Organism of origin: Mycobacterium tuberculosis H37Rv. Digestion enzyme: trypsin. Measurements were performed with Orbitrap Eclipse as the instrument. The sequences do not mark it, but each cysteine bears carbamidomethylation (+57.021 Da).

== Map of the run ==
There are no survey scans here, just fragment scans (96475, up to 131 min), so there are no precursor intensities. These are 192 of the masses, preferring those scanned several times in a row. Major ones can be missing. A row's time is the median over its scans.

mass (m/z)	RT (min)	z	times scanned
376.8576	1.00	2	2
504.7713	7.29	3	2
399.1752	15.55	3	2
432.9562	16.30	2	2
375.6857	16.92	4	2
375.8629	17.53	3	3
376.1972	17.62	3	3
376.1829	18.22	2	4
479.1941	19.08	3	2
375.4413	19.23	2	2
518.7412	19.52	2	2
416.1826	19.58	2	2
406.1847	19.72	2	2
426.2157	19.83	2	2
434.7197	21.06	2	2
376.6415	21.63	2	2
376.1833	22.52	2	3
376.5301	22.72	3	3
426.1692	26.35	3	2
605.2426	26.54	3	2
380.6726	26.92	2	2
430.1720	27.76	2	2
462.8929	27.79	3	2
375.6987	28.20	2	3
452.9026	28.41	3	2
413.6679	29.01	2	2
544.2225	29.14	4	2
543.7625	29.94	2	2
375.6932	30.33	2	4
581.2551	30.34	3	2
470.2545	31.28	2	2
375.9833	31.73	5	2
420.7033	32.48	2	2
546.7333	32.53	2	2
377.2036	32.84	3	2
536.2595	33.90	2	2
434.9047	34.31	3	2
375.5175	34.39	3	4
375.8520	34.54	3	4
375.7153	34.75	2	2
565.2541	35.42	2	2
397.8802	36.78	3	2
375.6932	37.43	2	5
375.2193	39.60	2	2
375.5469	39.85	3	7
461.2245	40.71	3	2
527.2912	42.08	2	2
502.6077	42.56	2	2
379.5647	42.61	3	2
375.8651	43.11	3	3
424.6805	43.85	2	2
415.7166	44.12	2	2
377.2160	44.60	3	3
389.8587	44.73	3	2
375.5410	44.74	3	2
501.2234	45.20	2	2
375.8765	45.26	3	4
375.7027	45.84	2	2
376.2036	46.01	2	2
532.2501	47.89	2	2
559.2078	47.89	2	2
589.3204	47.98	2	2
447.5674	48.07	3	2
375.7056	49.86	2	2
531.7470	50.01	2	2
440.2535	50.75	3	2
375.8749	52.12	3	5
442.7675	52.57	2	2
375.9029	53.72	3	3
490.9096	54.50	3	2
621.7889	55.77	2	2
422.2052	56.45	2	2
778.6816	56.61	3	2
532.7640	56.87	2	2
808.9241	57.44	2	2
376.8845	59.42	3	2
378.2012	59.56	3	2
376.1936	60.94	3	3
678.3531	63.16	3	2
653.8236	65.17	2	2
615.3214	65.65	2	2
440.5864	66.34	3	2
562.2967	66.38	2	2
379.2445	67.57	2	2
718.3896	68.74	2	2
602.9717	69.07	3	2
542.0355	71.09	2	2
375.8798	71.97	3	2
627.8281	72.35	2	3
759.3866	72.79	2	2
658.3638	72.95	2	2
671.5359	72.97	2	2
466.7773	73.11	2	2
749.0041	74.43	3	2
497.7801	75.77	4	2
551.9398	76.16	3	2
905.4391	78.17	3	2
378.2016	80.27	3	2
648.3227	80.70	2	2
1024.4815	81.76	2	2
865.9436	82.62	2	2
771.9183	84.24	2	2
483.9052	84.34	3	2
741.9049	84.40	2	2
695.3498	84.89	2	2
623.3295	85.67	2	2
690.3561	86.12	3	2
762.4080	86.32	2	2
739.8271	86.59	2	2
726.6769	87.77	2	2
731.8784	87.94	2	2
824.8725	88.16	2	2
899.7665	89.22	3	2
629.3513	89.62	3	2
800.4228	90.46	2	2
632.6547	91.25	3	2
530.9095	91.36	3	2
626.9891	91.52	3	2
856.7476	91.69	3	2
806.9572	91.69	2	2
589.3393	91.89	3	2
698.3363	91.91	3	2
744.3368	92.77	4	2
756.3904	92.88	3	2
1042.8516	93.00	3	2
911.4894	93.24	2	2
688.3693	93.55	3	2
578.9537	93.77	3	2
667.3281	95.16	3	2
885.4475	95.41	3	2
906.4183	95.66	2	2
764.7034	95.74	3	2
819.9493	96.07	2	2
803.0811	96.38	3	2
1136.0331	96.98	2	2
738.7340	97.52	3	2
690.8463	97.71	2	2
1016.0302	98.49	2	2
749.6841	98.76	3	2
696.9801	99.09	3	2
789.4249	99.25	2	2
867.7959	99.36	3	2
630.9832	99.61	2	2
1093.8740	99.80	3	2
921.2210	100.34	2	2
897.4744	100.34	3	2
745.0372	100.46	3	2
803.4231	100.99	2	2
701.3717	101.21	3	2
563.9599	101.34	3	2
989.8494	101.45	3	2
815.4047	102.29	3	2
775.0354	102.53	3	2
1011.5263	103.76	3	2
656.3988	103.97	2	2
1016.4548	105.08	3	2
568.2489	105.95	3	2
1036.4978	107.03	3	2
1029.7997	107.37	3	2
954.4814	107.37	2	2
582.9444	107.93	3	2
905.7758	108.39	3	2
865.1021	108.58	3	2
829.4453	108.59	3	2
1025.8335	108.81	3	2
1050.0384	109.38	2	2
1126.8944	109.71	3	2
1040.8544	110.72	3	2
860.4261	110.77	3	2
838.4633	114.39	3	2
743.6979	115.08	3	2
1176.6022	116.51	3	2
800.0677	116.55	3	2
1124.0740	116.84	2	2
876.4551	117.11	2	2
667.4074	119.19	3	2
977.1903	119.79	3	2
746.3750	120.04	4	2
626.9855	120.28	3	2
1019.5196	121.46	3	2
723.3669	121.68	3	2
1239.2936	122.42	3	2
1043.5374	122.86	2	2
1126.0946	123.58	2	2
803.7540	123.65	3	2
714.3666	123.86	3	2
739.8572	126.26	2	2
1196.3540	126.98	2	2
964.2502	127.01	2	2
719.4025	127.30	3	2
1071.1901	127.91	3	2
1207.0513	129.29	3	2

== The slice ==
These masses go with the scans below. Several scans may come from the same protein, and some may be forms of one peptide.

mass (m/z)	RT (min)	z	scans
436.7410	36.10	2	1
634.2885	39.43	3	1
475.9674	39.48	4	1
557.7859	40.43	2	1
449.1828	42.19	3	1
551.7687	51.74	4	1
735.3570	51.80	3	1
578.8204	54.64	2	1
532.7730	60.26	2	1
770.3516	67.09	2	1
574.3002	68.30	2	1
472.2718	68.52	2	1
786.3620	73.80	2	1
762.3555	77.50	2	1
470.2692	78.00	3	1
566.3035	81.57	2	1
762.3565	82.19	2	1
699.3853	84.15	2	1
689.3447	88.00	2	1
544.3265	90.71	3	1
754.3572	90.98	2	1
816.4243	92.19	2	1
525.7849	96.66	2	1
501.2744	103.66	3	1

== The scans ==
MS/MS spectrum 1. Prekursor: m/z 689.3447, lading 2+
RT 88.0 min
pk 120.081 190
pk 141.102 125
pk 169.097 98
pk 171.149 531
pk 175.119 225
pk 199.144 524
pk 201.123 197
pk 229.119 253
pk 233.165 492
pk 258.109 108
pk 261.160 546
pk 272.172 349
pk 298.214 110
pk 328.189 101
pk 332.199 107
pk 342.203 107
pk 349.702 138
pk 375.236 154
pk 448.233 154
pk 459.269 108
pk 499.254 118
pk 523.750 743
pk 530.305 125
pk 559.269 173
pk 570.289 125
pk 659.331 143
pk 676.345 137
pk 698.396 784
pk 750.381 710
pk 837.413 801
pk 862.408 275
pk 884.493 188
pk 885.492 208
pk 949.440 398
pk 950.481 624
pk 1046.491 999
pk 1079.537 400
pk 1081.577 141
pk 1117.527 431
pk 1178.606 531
Assigned peaks:
ion	m/z
y1	175.119
y3	448.233
y5	676.345
y7	862.408
y8	949.440
y9	1046.491
y9++	523.750
y10	1117.527
y10++	559.269
b2	261.160
b3	332.199
a2	233.165
Imm-F	120.081
Best candidate: IFAPSGELDWSR (firm, 99%)
Protein: Uncharacterized protein Rv1502 (Rv1502, P9WLW7) (or a close relative)

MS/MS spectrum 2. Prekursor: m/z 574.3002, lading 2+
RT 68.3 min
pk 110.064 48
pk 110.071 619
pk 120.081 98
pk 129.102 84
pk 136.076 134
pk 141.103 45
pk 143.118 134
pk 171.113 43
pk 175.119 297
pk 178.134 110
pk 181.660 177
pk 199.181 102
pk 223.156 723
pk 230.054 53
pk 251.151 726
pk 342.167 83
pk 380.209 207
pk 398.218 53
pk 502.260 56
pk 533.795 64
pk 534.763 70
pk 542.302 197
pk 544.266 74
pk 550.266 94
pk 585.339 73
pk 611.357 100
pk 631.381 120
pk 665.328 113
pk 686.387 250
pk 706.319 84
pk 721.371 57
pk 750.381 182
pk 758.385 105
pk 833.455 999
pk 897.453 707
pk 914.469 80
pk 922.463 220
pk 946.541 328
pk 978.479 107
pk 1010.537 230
Assigned peaks:
ion	m/z
y1	175.119
y4	550.266
y6	750.381
y7	897.453
y8	1010.537
b2	251.151
b3	398.218
y5-CH4SO	585.339
y6-CH4SO	686.387
y7-CH4SO	833.455
y8-CH4SO	946.541
b3-H2O	380.209
a2	223.156
prec-CH4SO++	542.302
Imm-H	110.071
Imm-F	120.081
Best candidate: HLFTVLM(+15.99)DR (firm, 99%)
Protein: Phosphate-specific transport system accessory protein PhoU homolog 2 (phoU2, P9WI95)

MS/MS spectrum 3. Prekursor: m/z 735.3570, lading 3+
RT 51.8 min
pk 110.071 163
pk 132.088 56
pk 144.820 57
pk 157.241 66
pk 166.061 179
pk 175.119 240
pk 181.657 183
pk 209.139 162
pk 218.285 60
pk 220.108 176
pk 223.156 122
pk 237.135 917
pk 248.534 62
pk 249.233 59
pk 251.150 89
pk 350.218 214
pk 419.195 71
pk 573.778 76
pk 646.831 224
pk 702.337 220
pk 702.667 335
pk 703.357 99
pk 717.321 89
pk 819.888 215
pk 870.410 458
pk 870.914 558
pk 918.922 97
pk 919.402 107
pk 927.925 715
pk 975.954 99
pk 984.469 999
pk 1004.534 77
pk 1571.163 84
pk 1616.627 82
Assigned peaks:
ion	m/z
y1	175.119
y11++	646.831
y15++	819.888
y16++	870.410
y17++	927.925
y18++	984.469
y19+++	702.337
b2	237.135
b3	350.218
y17-H2O++	918.922
y18-NH3++	975.954
a2	209.139
internal HI-CO	223.156
internal HI	251.150
Imm-H	110.071
y19+++ 13C	702.667
y16++ 13C	870.914
Best candidate: VHIDTSGSDNSAACRPYVVR (good, 90%)
Protein: Uncharacterized protein Rv1502 (Rv1502, P9WLW7)

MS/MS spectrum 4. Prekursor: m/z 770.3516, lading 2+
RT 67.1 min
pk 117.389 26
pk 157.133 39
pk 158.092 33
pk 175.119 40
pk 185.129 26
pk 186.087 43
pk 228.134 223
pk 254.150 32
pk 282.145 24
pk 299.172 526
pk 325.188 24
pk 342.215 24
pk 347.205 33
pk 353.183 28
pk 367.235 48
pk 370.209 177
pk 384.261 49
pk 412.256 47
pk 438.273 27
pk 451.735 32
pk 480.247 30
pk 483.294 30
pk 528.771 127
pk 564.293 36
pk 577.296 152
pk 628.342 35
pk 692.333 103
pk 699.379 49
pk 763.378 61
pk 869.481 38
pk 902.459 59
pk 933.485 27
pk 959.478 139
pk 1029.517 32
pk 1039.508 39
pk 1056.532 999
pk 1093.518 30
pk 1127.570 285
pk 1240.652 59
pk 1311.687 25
Assigned peaks:
ion	m/z
y1	175.119
y6	692.333
y7	763.378
y9	933.485
y10	1093.518
y1-NH3	158.092
y6-CH4SO	628.342
y7-CH4SO	699.379
y9-CH4SO	869.481
y10-CH4SO	1029.517
b3-H2O	282.145
Best candidate: LGEM(+15.99)CGLAGIAM(+15.99)ER (good, 90%)
Protein: Phosphate-specific transport system accessory protein PhoU homolog 2 (phoU2, P9WI95)
Likely interfering peptide: INAIAPGPIDTEATR [z=2] - b2 228.134, b3 299.172, y3 347.205, b4 412.256, b5 483.294, y5 577.296, y8 902.459, y9 959.478, y10 1056.532, y11 1127.570, y12 1240.652, y13 1311.687

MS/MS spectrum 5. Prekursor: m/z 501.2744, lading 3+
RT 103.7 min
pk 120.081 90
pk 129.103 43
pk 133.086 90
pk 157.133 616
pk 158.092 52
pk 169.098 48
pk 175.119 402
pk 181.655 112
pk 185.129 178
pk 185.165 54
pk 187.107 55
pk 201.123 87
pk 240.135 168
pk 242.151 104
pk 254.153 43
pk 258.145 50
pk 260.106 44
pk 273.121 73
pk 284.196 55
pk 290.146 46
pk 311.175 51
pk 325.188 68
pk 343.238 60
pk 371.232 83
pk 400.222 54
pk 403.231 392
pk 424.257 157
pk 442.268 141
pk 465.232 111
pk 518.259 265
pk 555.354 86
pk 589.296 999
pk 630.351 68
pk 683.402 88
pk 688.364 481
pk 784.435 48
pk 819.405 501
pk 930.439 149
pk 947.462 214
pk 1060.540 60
Assigned peaks:
ion	m/z
y1	175.119
y2	290.146
y3	403.231
y4	518.259
y5	589.296
y6	688.364
y7	819.405
y8	947.462
y9	1060.540
b2	185.129
b3	284.196
b4	371.232
b5	442.268
b6	555.354
b7	683.402
y1-NH3	158.092
y2-NH3	273.121
y8-NH3	930.439
y8-H2O++	465.232
b5-H2O	424.257
a2	157.133
a4	343.238
internal VS-H2O	169.098
internal VS	187.107
internal VSA-H2O	240.135
internal IQ	242.151
internal VSA	258.145
internal QM	260.106
internal SAIQ	400.222
Best candidate: AIVSAIQMVADIDR (firm, 99%)
Protein: Phosphate-specific transport system accessory protein PhoU homolog 2 (phoU2, P9WI95)

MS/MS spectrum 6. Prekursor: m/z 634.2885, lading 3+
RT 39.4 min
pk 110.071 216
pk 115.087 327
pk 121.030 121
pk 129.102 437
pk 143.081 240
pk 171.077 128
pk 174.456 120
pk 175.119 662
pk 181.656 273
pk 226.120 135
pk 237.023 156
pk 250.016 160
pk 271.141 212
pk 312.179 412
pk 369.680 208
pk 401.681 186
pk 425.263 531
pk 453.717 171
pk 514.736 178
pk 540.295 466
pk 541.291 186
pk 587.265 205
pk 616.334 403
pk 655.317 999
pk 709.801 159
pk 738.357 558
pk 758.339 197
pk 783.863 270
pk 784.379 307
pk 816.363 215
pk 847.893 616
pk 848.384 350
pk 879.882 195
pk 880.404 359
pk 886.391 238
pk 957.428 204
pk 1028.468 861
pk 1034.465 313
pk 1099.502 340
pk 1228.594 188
Assigned peaks:
ion	m/z
y1	175.119
y2	312.179
y3	425.263
y4	540.295
y5	655.317
y6++	401.681
y14++	879.882
b2	143.081
b3	271.141
b9	1028.468
b9++	514.736
b10	1099.502
y6-CH4SO	738.357
y6-CH4SO++	369.680
y14-CH4SO++	847.893
a2	115.087
Imm-H	110.071
Best candidate: AAQIREEDDAM(+15.99)DDLHR (firm, 99%)
Protein: Phosphate-specific transport system accessory protein PhoU homolog 2 (phoU2, P9WI95)

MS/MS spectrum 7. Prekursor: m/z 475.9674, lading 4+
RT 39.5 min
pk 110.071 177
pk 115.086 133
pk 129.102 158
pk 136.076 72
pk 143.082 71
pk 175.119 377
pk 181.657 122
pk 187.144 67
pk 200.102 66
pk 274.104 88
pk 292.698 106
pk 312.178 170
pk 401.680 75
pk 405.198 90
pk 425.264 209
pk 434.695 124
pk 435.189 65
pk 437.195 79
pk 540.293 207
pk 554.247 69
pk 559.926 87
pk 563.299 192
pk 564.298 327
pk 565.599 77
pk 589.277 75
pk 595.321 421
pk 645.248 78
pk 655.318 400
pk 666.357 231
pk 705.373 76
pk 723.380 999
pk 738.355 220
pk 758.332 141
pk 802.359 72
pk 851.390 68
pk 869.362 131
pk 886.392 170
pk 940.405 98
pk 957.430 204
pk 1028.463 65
Same neutral mass as scan 6, at another charge and at about the same time. Recurring here: scan 6's b2, b9, y1, y2, y3, y4, y5 and y6++.
Assigned peaks:
ion	m/z
y1	175.119
y2	312.178
y3	425.264
y4	540.293
y5	655.318
y6	802.359
y6++	401.680
y7++	437.195
b2	143.082
b9	1028.463
y6-CH4SO	738.355
y7-CH4SO++	405.198
a2	115.086
Imm-H	110.071
Best candidate: AAQIREEDDAM(+15.99)DDLHR (firm, 99%)
Protein: Phosphate-specific transport system accessory protein PhoU homolog 2 (phoU2, P9WI95)

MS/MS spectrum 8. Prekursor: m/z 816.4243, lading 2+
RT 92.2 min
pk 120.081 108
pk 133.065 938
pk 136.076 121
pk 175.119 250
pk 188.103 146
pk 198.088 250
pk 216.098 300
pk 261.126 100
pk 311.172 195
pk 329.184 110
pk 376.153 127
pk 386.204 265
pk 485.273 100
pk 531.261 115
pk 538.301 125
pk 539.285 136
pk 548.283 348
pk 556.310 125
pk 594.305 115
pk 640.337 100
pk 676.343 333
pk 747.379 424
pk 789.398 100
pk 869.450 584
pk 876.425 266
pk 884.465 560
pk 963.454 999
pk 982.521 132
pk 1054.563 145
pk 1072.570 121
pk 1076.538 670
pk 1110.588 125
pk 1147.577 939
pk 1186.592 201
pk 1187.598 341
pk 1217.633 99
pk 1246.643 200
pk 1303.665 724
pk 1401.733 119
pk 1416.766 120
Assigned peaks:
ion	m/z
y1	175.119
y4	548.283
y6	676.343
y7	747.379
y8	876.425
y9	963.454
y10	1076.538
y11	1147.577
y12	1246.643
y13	1303.665
b2	216.098
b3	329.184
b4	386.204
b5	485.273
b6	556.310
y4-NH3	531.261
b2-H2O	198.088
b3-H2O	311.172
b6-H2O	538.301
b6-NH3	539.285
a2	188.103
Imm-F	120.081
Best candidate: NTIGVAISEAGAPFER (firm, 99%)
Protein: Uncharacterized protein Rv1502 (Rv1502, P9WLW7) (or a close relative)

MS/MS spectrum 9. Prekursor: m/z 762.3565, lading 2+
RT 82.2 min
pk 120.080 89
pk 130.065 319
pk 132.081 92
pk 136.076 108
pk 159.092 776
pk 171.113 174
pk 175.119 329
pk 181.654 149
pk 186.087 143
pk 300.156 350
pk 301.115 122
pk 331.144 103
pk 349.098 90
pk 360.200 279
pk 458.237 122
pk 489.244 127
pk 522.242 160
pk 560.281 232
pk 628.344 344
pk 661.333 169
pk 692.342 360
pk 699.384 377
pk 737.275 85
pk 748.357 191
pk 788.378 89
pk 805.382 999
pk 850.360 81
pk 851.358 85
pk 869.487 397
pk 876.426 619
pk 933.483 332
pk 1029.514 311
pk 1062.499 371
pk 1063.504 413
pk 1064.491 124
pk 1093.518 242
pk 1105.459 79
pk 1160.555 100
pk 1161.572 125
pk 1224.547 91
Relative to scan 4, this peptide measures about 15.99 Da lighter. The peaks in common include scan 4's y1, y6, y9 and y10.
Assigned peaks:
ion	m/z
y1	175.119
y4	522.242
y6	692.342
y9	933.483
y10	1093.518
y11	1224.547
b2	171.113
b3	300.156
y6-CH4SO	628.344
y7-CH4SO	699.384
y9-CH4SO	869.487
y9-H2O++	458.237
y10-CH4SO	1029.514
y11-CH4SO	1160.555
internal CGL	331.144
internal MCG	349.098
Best candidate: LGEMCGLAGIAM(+15.99)ER (firm, 99%)
Protein: Phosphate-specific transport system accessory protein PhoU homolog 2 (phoU2, P9WI95)
Likely interfering peptide: ANDTDYGLNASVWAGSTAEGQR [z=3] - b2 186.087, b3 301.115, y3 360.200, y4 489.244, y5 560.281, b7 737.275, y7 748.357, y8 805.382, b8 850.360, y10 1062.499, y11 1161.572

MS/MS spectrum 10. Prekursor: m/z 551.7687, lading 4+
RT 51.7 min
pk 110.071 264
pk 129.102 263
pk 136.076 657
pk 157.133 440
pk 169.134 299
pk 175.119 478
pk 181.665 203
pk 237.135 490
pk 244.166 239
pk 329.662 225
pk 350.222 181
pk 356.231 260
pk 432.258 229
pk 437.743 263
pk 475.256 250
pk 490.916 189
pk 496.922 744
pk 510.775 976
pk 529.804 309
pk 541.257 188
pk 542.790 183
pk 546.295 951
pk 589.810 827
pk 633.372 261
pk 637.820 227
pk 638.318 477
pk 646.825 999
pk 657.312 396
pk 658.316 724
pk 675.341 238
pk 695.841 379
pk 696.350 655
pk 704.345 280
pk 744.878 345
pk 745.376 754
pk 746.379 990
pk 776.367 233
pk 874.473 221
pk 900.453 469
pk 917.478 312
The same neutral mass as scan 3, at another charge and at about the same time. Shared peaks include that scan's b2, b3 and y1.
Assigned peaks:
ion	m/z
y1	175.119
y5	633.372
y7++	475.256
y8++	510.775
y9++	546.295
y10++	589.810
y12++	704.345
y14++	776.367
b2	237.135
b3	350.222
y3-NH3	356.231
y11-H2O++	637.820
y11-NH3++	638.318
Imm-H	110.071
Imm-Y	136.076
Best candidate: VHIDTSGSDNSAACRPYVVR (firm, 99%)
Protein: Uncharacterized protein Rv1502 (Rv1502, P9WLW7)

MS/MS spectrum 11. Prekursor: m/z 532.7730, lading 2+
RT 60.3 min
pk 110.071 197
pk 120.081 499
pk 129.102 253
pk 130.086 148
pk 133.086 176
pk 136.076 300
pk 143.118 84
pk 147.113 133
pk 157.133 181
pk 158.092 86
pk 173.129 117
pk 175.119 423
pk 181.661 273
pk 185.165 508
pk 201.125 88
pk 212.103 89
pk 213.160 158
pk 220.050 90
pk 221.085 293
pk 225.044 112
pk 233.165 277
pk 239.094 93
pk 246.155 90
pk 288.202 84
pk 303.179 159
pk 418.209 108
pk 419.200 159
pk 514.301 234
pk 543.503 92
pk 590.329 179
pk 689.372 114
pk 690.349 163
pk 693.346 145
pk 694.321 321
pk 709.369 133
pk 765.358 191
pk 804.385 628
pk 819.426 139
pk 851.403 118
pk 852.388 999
Assigned peaks:
ion	m/z
y1	175.119
y3	303.179
y4	418.209
y6	694.321
y7	765.358
y8	852.388
b2	213.160
y1-NH3	158.092
a2	185.165
Imm-F	120.081
Best candidate: VLSAFEDAGR (firm, 99%)
Protein: Probable ATP-dependent helicase Lhr (Large helicase-related protein) (lhr, P96901)

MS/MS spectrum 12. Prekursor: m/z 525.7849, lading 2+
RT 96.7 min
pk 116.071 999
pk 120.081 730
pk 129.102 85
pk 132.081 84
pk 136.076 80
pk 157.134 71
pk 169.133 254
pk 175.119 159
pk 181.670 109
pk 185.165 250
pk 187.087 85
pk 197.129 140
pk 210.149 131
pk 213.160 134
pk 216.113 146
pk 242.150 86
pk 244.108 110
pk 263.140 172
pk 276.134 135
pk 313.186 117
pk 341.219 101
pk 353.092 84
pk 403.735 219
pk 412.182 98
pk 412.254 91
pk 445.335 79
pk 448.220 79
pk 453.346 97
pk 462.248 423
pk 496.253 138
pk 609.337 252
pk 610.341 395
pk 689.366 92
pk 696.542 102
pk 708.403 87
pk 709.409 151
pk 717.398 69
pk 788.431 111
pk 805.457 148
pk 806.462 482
Assigned peaks:
ion	m/z
y1	116.071
y2	263.140
b2	213.160
b7	717.398
b8	788.431
a2	185.165
internal GAF	276.134
internal FQAT	448.220
Imm-F	120.081
Best candidate: VIFQATGAFP (good, 90%)
Protein: Phosphate-specific transport system accessory protein PhoU homolog 2 (phoU2, P9WI95)

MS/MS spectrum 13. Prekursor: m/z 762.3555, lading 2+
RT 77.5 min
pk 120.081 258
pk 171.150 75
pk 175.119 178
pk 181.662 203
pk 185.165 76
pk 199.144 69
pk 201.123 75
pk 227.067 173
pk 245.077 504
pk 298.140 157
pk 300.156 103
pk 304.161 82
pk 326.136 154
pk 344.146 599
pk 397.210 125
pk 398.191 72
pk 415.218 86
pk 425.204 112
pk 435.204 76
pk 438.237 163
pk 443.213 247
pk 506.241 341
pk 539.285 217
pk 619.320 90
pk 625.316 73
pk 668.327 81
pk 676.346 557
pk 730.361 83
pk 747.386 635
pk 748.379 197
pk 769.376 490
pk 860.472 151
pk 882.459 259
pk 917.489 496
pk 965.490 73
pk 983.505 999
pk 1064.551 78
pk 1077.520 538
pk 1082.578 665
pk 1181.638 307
Compared with scan 4, the neutral mass is about 15.99 Da lighter. Recurring here: that scan's y1. Shifted by that mass: scan 4's y6 to 676.346, y7 to 747.386, y9 to 917.489, y10 to 1077.520.
Assigned peaks:
ion	m/z
y1	175.119
y2	304.161
y3	435.204
y4	506.241
y5	619.320
y6	676.346
y7	747.386
y8	860.472
y9	917.489
y10	1077.520
b3	300.156
y7-NH3	730.361
Best candidate: LGEM(+15.99)CGLAGIAMER (firm, 99%)
Protein: Phosphate-specific transport system accessory protein PhoU homolog 2 (phoU2, P9WI95)
Likely interfering peptide: EDVVVTITETGYAK [z=2] - b2 245.077, b3 344.146, y4 438.237, b4 443.213, y5 539.285, y6 668.327, y7 769.376, y8 882.459, y9 983.505, y10 1082.578, y11 1181.638

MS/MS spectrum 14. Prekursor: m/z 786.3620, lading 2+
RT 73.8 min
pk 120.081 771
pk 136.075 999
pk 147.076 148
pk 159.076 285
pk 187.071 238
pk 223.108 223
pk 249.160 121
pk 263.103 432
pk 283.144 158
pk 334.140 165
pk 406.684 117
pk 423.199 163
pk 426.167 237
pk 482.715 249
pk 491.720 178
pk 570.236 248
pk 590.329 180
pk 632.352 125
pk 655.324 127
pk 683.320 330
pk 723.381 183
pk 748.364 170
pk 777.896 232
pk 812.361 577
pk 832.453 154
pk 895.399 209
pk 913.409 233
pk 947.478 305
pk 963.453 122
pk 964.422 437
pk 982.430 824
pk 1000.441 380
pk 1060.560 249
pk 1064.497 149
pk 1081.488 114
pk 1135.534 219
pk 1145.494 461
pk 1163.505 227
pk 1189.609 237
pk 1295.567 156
Assigned peaks:
ion	m/z
y5	632.352
y8	963.453
y9	1064.497
y10	1135.534
y11	1295.567
a2	249.160
Imm-Y	136.075
Best candidate: IYCATSEDGLTWR (good, 90%)
Protein: Uncharacterized protein Rv1502 (Rv1502, P9WLW7) (or a close relative)
Likely interfering peptide: AVHDM(+15.99)LETSYFDAG [z=2] - y2 147.076, b4 423.199, b5 570.236, b6 683.320, b7 812.361, b8 913.409, b9 1000.441, b10 1163.505

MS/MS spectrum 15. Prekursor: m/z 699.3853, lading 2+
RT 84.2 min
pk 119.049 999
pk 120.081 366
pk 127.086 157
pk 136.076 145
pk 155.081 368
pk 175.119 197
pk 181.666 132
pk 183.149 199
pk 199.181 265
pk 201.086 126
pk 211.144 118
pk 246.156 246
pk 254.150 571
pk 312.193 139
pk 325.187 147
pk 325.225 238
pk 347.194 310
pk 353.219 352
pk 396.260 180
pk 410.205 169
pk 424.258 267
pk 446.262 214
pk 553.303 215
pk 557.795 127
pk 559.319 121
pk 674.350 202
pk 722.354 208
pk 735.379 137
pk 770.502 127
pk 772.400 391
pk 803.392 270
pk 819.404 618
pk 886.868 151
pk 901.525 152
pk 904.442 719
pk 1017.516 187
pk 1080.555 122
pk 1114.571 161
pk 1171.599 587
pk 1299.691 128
Assigned peaks:
ion	m/z
y1	175.119
y2	246.156
y5	559.319
y6	674.350
y7	803.392
y8	904.442
y9	1017.516
y10	1114.571
y10++	557.795
y11	1171.599
a2	199.181
internal PLT	312.193
Best candidate: LLGPLTEDEIAAR (firm, 99%)
Protein: Probable ATP-dependent helicase Lhr (Large helicase-related protein) (lhr, P96901)

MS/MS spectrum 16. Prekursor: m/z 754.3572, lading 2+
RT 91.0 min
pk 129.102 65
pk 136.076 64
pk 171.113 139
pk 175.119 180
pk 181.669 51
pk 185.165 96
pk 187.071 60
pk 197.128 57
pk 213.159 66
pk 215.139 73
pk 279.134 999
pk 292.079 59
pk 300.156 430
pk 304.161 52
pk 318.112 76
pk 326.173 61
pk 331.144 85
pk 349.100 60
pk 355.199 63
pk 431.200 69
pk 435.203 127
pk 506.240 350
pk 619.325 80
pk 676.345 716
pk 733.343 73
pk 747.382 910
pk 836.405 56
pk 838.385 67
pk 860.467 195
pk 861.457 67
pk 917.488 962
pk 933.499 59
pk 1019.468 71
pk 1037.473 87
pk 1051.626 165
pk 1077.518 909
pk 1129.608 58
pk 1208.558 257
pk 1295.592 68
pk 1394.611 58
Relative to scan 13, the neutral mass is about 16.00 Da lighter. The peaks in common include scan 13's y3, y4, y5, y6, y7, y8, y9 and y10.
Assigned peaks:
ion	m/z
y1	175.119
y2	304.161
y3	435.203
y4	506.240
y5	619.325
y6	676.345
y7	747.382
y8	860.467
y9	917.488
y10	1077.518
y11	1208.558
b2	171.113
b3	300.156
b4	431.200
internal GE	187.071
internal MC	292.079
internal GEM	318.112
internal CGL	331.144
internal MCG	349.100
Best candidate: LGEMCGLAGIAMER (firm, 99%)
Protein: Phosphate-specific transport system accessory protein PhoU homolog 2 (phoU2, P9WI95)

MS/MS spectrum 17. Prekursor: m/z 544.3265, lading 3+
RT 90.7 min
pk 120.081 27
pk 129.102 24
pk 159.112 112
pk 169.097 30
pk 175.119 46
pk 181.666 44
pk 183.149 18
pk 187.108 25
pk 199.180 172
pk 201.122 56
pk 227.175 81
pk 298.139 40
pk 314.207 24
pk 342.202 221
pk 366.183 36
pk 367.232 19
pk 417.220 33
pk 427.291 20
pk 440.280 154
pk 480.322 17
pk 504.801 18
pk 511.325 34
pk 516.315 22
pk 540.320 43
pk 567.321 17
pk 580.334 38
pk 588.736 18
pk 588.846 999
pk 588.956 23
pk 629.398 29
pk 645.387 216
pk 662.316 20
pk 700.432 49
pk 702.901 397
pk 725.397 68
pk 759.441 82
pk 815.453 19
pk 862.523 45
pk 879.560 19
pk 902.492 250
Assigned peaks:
ion	m/z
y1	175.119
y8	879.560
y8++	440.280
y9++	504.801
y10++	540.320
y11++	588.846
y12++	645.387
y13++	702.901
y14++	759.441
b2	227.175
b3	342.202
y8-NH3	862.523
y11-NH3++	580.334
a2	199.180
a3	314.207
internal PA	169.097
internal PAE	298.139
Best candidate: ILDIPAEPILRPGAR (firm, 99%)
Protein: Uncharacterized protein Rv1502 (Rv1502, P9WLW7) (or a close relative)
Likely interfering peptide: SVSDALDILR [z=2] - b2 187.108, y4 516.315, y5 629.398, y6 700.432, y8 902.492

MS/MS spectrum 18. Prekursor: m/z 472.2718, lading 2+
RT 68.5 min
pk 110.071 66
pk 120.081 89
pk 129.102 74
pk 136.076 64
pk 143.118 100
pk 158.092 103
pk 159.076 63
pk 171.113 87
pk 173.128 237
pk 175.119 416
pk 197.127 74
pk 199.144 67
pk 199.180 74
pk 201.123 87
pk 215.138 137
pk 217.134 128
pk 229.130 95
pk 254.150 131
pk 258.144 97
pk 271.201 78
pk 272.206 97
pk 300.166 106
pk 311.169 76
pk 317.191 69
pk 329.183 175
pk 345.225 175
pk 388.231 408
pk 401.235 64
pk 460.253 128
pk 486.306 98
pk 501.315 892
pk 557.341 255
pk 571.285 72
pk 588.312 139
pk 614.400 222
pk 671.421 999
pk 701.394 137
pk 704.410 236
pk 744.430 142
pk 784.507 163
Assigned peaks:
ion	m/z
y1	175.119
y4	486.306
y5	557.341
y6	704.410
y7++	401.235
y1-NH3	158.092
Imm-F	120.081
Best candidate: AAPFATLPR (firm, 99%)
Protein: Probable ATP-dependent helicase Lhr (Large helicase-related protein) (lhr, P96901)
Likely interfering peptide: ASLGIIAAAR [z=2] - b2 159.076, y3 317.191, b4 329.183, y4 388.231, y5 501.315, y6 614.400, y7 671.421, y8 784.507

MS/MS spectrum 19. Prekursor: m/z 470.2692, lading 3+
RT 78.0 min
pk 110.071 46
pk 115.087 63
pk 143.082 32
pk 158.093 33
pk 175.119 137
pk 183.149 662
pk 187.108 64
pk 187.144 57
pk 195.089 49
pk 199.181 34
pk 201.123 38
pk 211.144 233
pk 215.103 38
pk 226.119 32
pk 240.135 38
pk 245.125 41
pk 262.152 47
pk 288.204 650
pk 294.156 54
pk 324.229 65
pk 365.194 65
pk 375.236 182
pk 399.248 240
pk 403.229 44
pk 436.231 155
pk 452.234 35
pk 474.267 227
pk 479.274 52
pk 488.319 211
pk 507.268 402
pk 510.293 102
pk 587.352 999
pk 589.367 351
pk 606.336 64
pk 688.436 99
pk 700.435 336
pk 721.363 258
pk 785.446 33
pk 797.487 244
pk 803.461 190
Assigned peaks:
ion	m/z
y1	175.119
y2	262.152
y3	375.236
y4	488.319
y5	589.367
y6	688.436
y7	803.461
b2	195.089
b3	294.156
b4	365.194
b5	436.231
b6	507.268
b7	606.336
b8	721.363
y1-NH3	158.093
y2-NH3	245.125
y7-H2O	785.446
b10-H2O++	452.234
a6	479.274
Imm-H	110.071
Best candidate: HGVAAAVDVTLLSR (firm, 99%)
Protein: Phosphate-specific transport system accessory protein PhoU homolog 2 (phoU2, P9WI95)
Likely interfering peptide: AAPILADLR [z=2] - b2 143.082, b3 240.135, y2 288.204, y3 403.229, y4 474.267, y5 587.352, y6 700.435, y7 797.487

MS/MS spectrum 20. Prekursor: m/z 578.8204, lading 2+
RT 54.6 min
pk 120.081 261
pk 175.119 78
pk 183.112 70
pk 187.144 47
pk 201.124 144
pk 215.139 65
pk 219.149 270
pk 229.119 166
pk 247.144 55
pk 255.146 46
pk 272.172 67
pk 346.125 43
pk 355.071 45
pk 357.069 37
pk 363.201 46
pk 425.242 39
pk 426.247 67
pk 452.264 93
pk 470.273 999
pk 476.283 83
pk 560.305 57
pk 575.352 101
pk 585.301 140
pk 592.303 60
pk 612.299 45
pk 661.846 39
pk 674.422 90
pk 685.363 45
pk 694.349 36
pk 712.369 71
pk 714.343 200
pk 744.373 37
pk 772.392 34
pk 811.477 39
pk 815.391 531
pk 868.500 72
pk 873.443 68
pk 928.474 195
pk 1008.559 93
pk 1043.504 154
Assigned peaks:
ion	m/z
y1	175.119
y7	685.363
y8	772.392
y9	873.443
Best candidate: LAVTSGGAIPDR (good, 85%)
Protein: Probable ATP-dependent helicase Lhr (Large helicase-related protein) (lhr, P96901)
Likely interfering peptide: LDITEDPTPR [z=2] - b2 229.119, y2 272.172, y4 470.273, y5 585.301, y6 714.343, y7 815.391, y8 928.474, y9 1043.504

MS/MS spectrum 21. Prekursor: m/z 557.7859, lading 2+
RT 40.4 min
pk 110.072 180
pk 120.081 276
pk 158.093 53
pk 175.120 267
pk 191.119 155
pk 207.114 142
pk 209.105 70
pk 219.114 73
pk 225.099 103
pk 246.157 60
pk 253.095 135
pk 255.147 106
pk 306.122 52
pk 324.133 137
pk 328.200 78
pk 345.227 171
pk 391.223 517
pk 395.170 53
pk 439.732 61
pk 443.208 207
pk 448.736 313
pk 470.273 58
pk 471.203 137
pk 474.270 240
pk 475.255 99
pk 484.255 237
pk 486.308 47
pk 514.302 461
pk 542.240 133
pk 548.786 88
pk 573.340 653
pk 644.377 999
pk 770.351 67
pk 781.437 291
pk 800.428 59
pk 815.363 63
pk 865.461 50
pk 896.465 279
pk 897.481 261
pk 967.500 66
Assigned peaks:
ion	m/z
y1	175.120
y2	246.157
y3	345.227
y4	474.270
y5	573.340
y6	644.377
y7	781.437
y7++	391.223
y8	896.465
y8++	448.736
y9	967.500
y9++	484.255
b2	219.114
b4	471.203
b5	542.240
b7	770.351
y1-NH3	158.093
y3-NH3	328.200
y8-H2O++	439.732
a2	191.119
a4	443.208
prec-H2O++	548.786
internal HA	209.105
internal DH-CO	225.099
internal DH	253.095
internal ADH	324.133
internal ADHA	395.170
Imm-H	110.072
Imm-F	120.081
Best candidate: FADHAVEVAR (firm, 99%)
Protein: Phosphate-specific transport system accessory protein PhoU homolog 2 (phoU2, P9WI95)

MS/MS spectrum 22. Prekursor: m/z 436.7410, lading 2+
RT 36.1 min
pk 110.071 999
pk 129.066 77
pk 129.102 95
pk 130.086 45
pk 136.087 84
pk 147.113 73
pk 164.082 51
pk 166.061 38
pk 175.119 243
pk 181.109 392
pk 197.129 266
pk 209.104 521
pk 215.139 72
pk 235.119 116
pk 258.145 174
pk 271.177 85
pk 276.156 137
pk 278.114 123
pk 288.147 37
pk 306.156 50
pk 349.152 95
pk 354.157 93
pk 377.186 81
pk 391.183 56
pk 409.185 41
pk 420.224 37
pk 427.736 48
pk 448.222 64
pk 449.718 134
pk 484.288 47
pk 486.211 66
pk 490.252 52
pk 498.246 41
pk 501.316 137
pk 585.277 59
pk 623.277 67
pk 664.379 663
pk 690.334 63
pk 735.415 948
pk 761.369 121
Assigned peaks:
ion	m/z
y1	175.119
y6	735.415
b5	585.277
y2-NH3	271.177
prec-H2O++	427.736
internal FVSN	448.222
Imm-H	110.071
Best candidate: HFVSNIR (fair, 70%); HFSVNIR (speculative, 10%)
Protein: Dioxygenase small subunit (nidB, D4P8K5), if the peptide is right
Likely interfering peptide: EIAPHAAEVDEK [z=3] - y1 147.113, y2 276.156, y3 391.183, y4 490.252, y6 690.334, y7 761.369

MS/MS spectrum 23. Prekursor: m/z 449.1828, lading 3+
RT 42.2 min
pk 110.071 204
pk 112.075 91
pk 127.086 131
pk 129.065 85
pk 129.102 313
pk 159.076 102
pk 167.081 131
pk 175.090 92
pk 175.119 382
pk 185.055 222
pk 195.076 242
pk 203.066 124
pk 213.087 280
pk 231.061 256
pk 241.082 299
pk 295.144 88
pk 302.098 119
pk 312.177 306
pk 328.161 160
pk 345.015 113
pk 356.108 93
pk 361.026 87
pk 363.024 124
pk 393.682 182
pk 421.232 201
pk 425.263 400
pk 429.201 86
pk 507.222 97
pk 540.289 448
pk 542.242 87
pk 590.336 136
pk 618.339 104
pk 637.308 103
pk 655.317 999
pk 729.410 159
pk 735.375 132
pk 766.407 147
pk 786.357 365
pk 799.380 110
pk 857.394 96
Against scan 7, the neutral mass is about 555.31 Da lighter. The peaks in common include that scan's y1, y2, y3, y4 and y5.
Assigned peaks:
ion	m/z
y1	175.119
y2	312.177
y3	425.263
y4	540.289
y5	655.317
y5++	328.161
y6	786.357
y6++	393.682
y7	857.394
y7++	429.201
y5-H2O	637.308
b2-H2O	241.082
b3-H2O	356.108
internal DD-CO	203.066
internal DD	231.061
internal DDA	302.098
Imm-H	110.071
Best candidate: EEDDAMDDLHR (firm, 99%)
Protein: Phosphate-specific transport system accessory protein PhoU homolog 2 (phoU2, P9WI95)

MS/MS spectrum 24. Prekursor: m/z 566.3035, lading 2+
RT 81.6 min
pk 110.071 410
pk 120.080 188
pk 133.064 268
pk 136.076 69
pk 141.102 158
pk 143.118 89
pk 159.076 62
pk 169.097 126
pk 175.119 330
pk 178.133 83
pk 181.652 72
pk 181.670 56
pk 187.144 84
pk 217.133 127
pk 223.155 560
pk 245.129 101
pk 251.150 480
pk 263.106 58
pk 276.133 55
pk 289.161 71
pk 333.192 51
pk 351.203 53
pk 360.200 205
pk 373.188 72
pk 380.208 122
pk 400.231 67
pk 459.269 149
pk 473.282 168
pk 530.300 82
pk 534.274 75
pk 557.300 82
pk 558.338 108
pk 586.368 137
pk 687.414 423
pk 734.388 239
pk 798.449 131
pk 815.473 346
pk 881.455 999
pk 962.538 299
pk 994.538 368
Compared with scan 2, the neutral mass is about 15.99 Da lighter. Recurring here: scan 2's b2 and y1. Shifted by that mass: scan 2's y4 to 534.274, y6 to 734.388, y7 to 881.455, y8 to 994.538.
Assigned peaks:
ion	m/z
y1	175.119
y4	534.274
y6	734.388
y7	881.455
y8	994.538
b2	251.150
b3-H2O	380.208
a2	223.155
prec-H2O++	557.300
Imm-H	110.071
Imm-F	120.080
Best candidate: HLFTVLMDR (firm, 98%)
Protein: Phosphate-specific transport system accessory protein PhoU homolog 2 (phoU2, P9WI95)
Likely interfering peptide: APFQTLLANR [z=2] - b2 169.097, y2 289.161, y3 360.200, y4 473.282, y5 586.368, y6 687.414, y7 815.473, y8 962.538

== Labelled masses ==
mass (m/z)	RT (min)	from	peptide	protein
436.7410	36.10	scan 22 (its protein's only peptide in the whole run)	HFVSNIR (uncertain)	nidB, if the peptide is right (rests on one peptide)
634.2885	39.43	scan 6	AAQIREEDDAM(+15.99)DDLHR	phoU2
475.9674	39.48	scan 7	AAQIREEDDAM(+15.99)DDLHR	phoU2
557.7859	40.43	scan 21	FADHAVEVAR	phoU2
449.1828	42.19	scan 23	EEDDAMDDLHR	phoU2
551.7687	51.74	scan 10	VHIDTSGSDNSAACRPYVVR	Rv1502
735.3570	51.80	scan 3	VHIDTSGSDNSAACRPYVVR	Rv1502
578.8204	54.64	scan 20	LAVTSGGAIPDR	lhr
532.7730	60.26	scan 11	VLSAFEDAGR	lhr
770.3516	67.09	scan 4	LGEM(+15.99)CGLAGIAM(+15.99)ER	phoU2
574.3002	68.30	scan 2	HLFTVLM(+15.99)DR	phoU2
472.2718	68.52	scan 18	AAPFATLPR	lhr
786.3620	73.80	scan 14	IYCATSEDGLTWR	Rv1502 (or a close relative)
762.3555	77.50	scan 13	LGEM(+15.99)CGLAGIAMER	phoU2
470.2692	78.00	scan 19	HGVAAAVDVTLLSR	phoU2
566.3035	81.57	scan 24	HLFTVLMDR	phoU2
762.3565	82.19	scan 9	LGEMCGLAGIAM(+15.99)ER	phoU2
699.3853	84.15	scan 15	LLGPLTEDEIAAR	lhr
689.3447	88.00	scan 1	IFAPSGELDWSR	Rv1502 (or a close relative)
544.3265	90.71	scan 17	ILDIPAEPILRPGAR	Rv1502 (or a close relative)
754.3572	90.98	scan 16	LGEMCGLAGIAMER	phoU2
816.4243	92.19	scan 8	NTIGVAISEAGAPFER	Rv1502 (or a close relative)
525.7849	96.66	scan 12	VIFQATGAFP	phoU2
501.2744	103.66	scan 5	AIVSAIQMVADIDR	phoU2

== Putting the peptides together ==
- Scans 1, 3, 8, 10, 14 and 17: 5 peptides of Uncharacterized protein Rv1502 (Rv1502, P9WLW7). These scans cover residues 9-20, 64-78, 115-130, 197-216 and 234-246 of its 299 residues. 4 of the peptides could also come from a close relative.
- Scans 2, 4, 5, 6, 7, 9, 12, 13, 16, 19, 21, 23 and 24: 8 peptides of Phosphate-specific transport system accessory protein PhoU homolog 2 (phoU2, P9WI95). These scans cover residues 16-29, 79-92, 147-171, 175-188, 193-202 and 204-213 of its 213 residues.
- Scans 11, 15, 18 and 20: 4 peptides of Probable ATP-dependent helicase Lhr (Large helicase-related protein) (lhr, P96901). These scans cover residues 471-479, 523-534, 931-943 and 1341-1350 of its 1513 residues.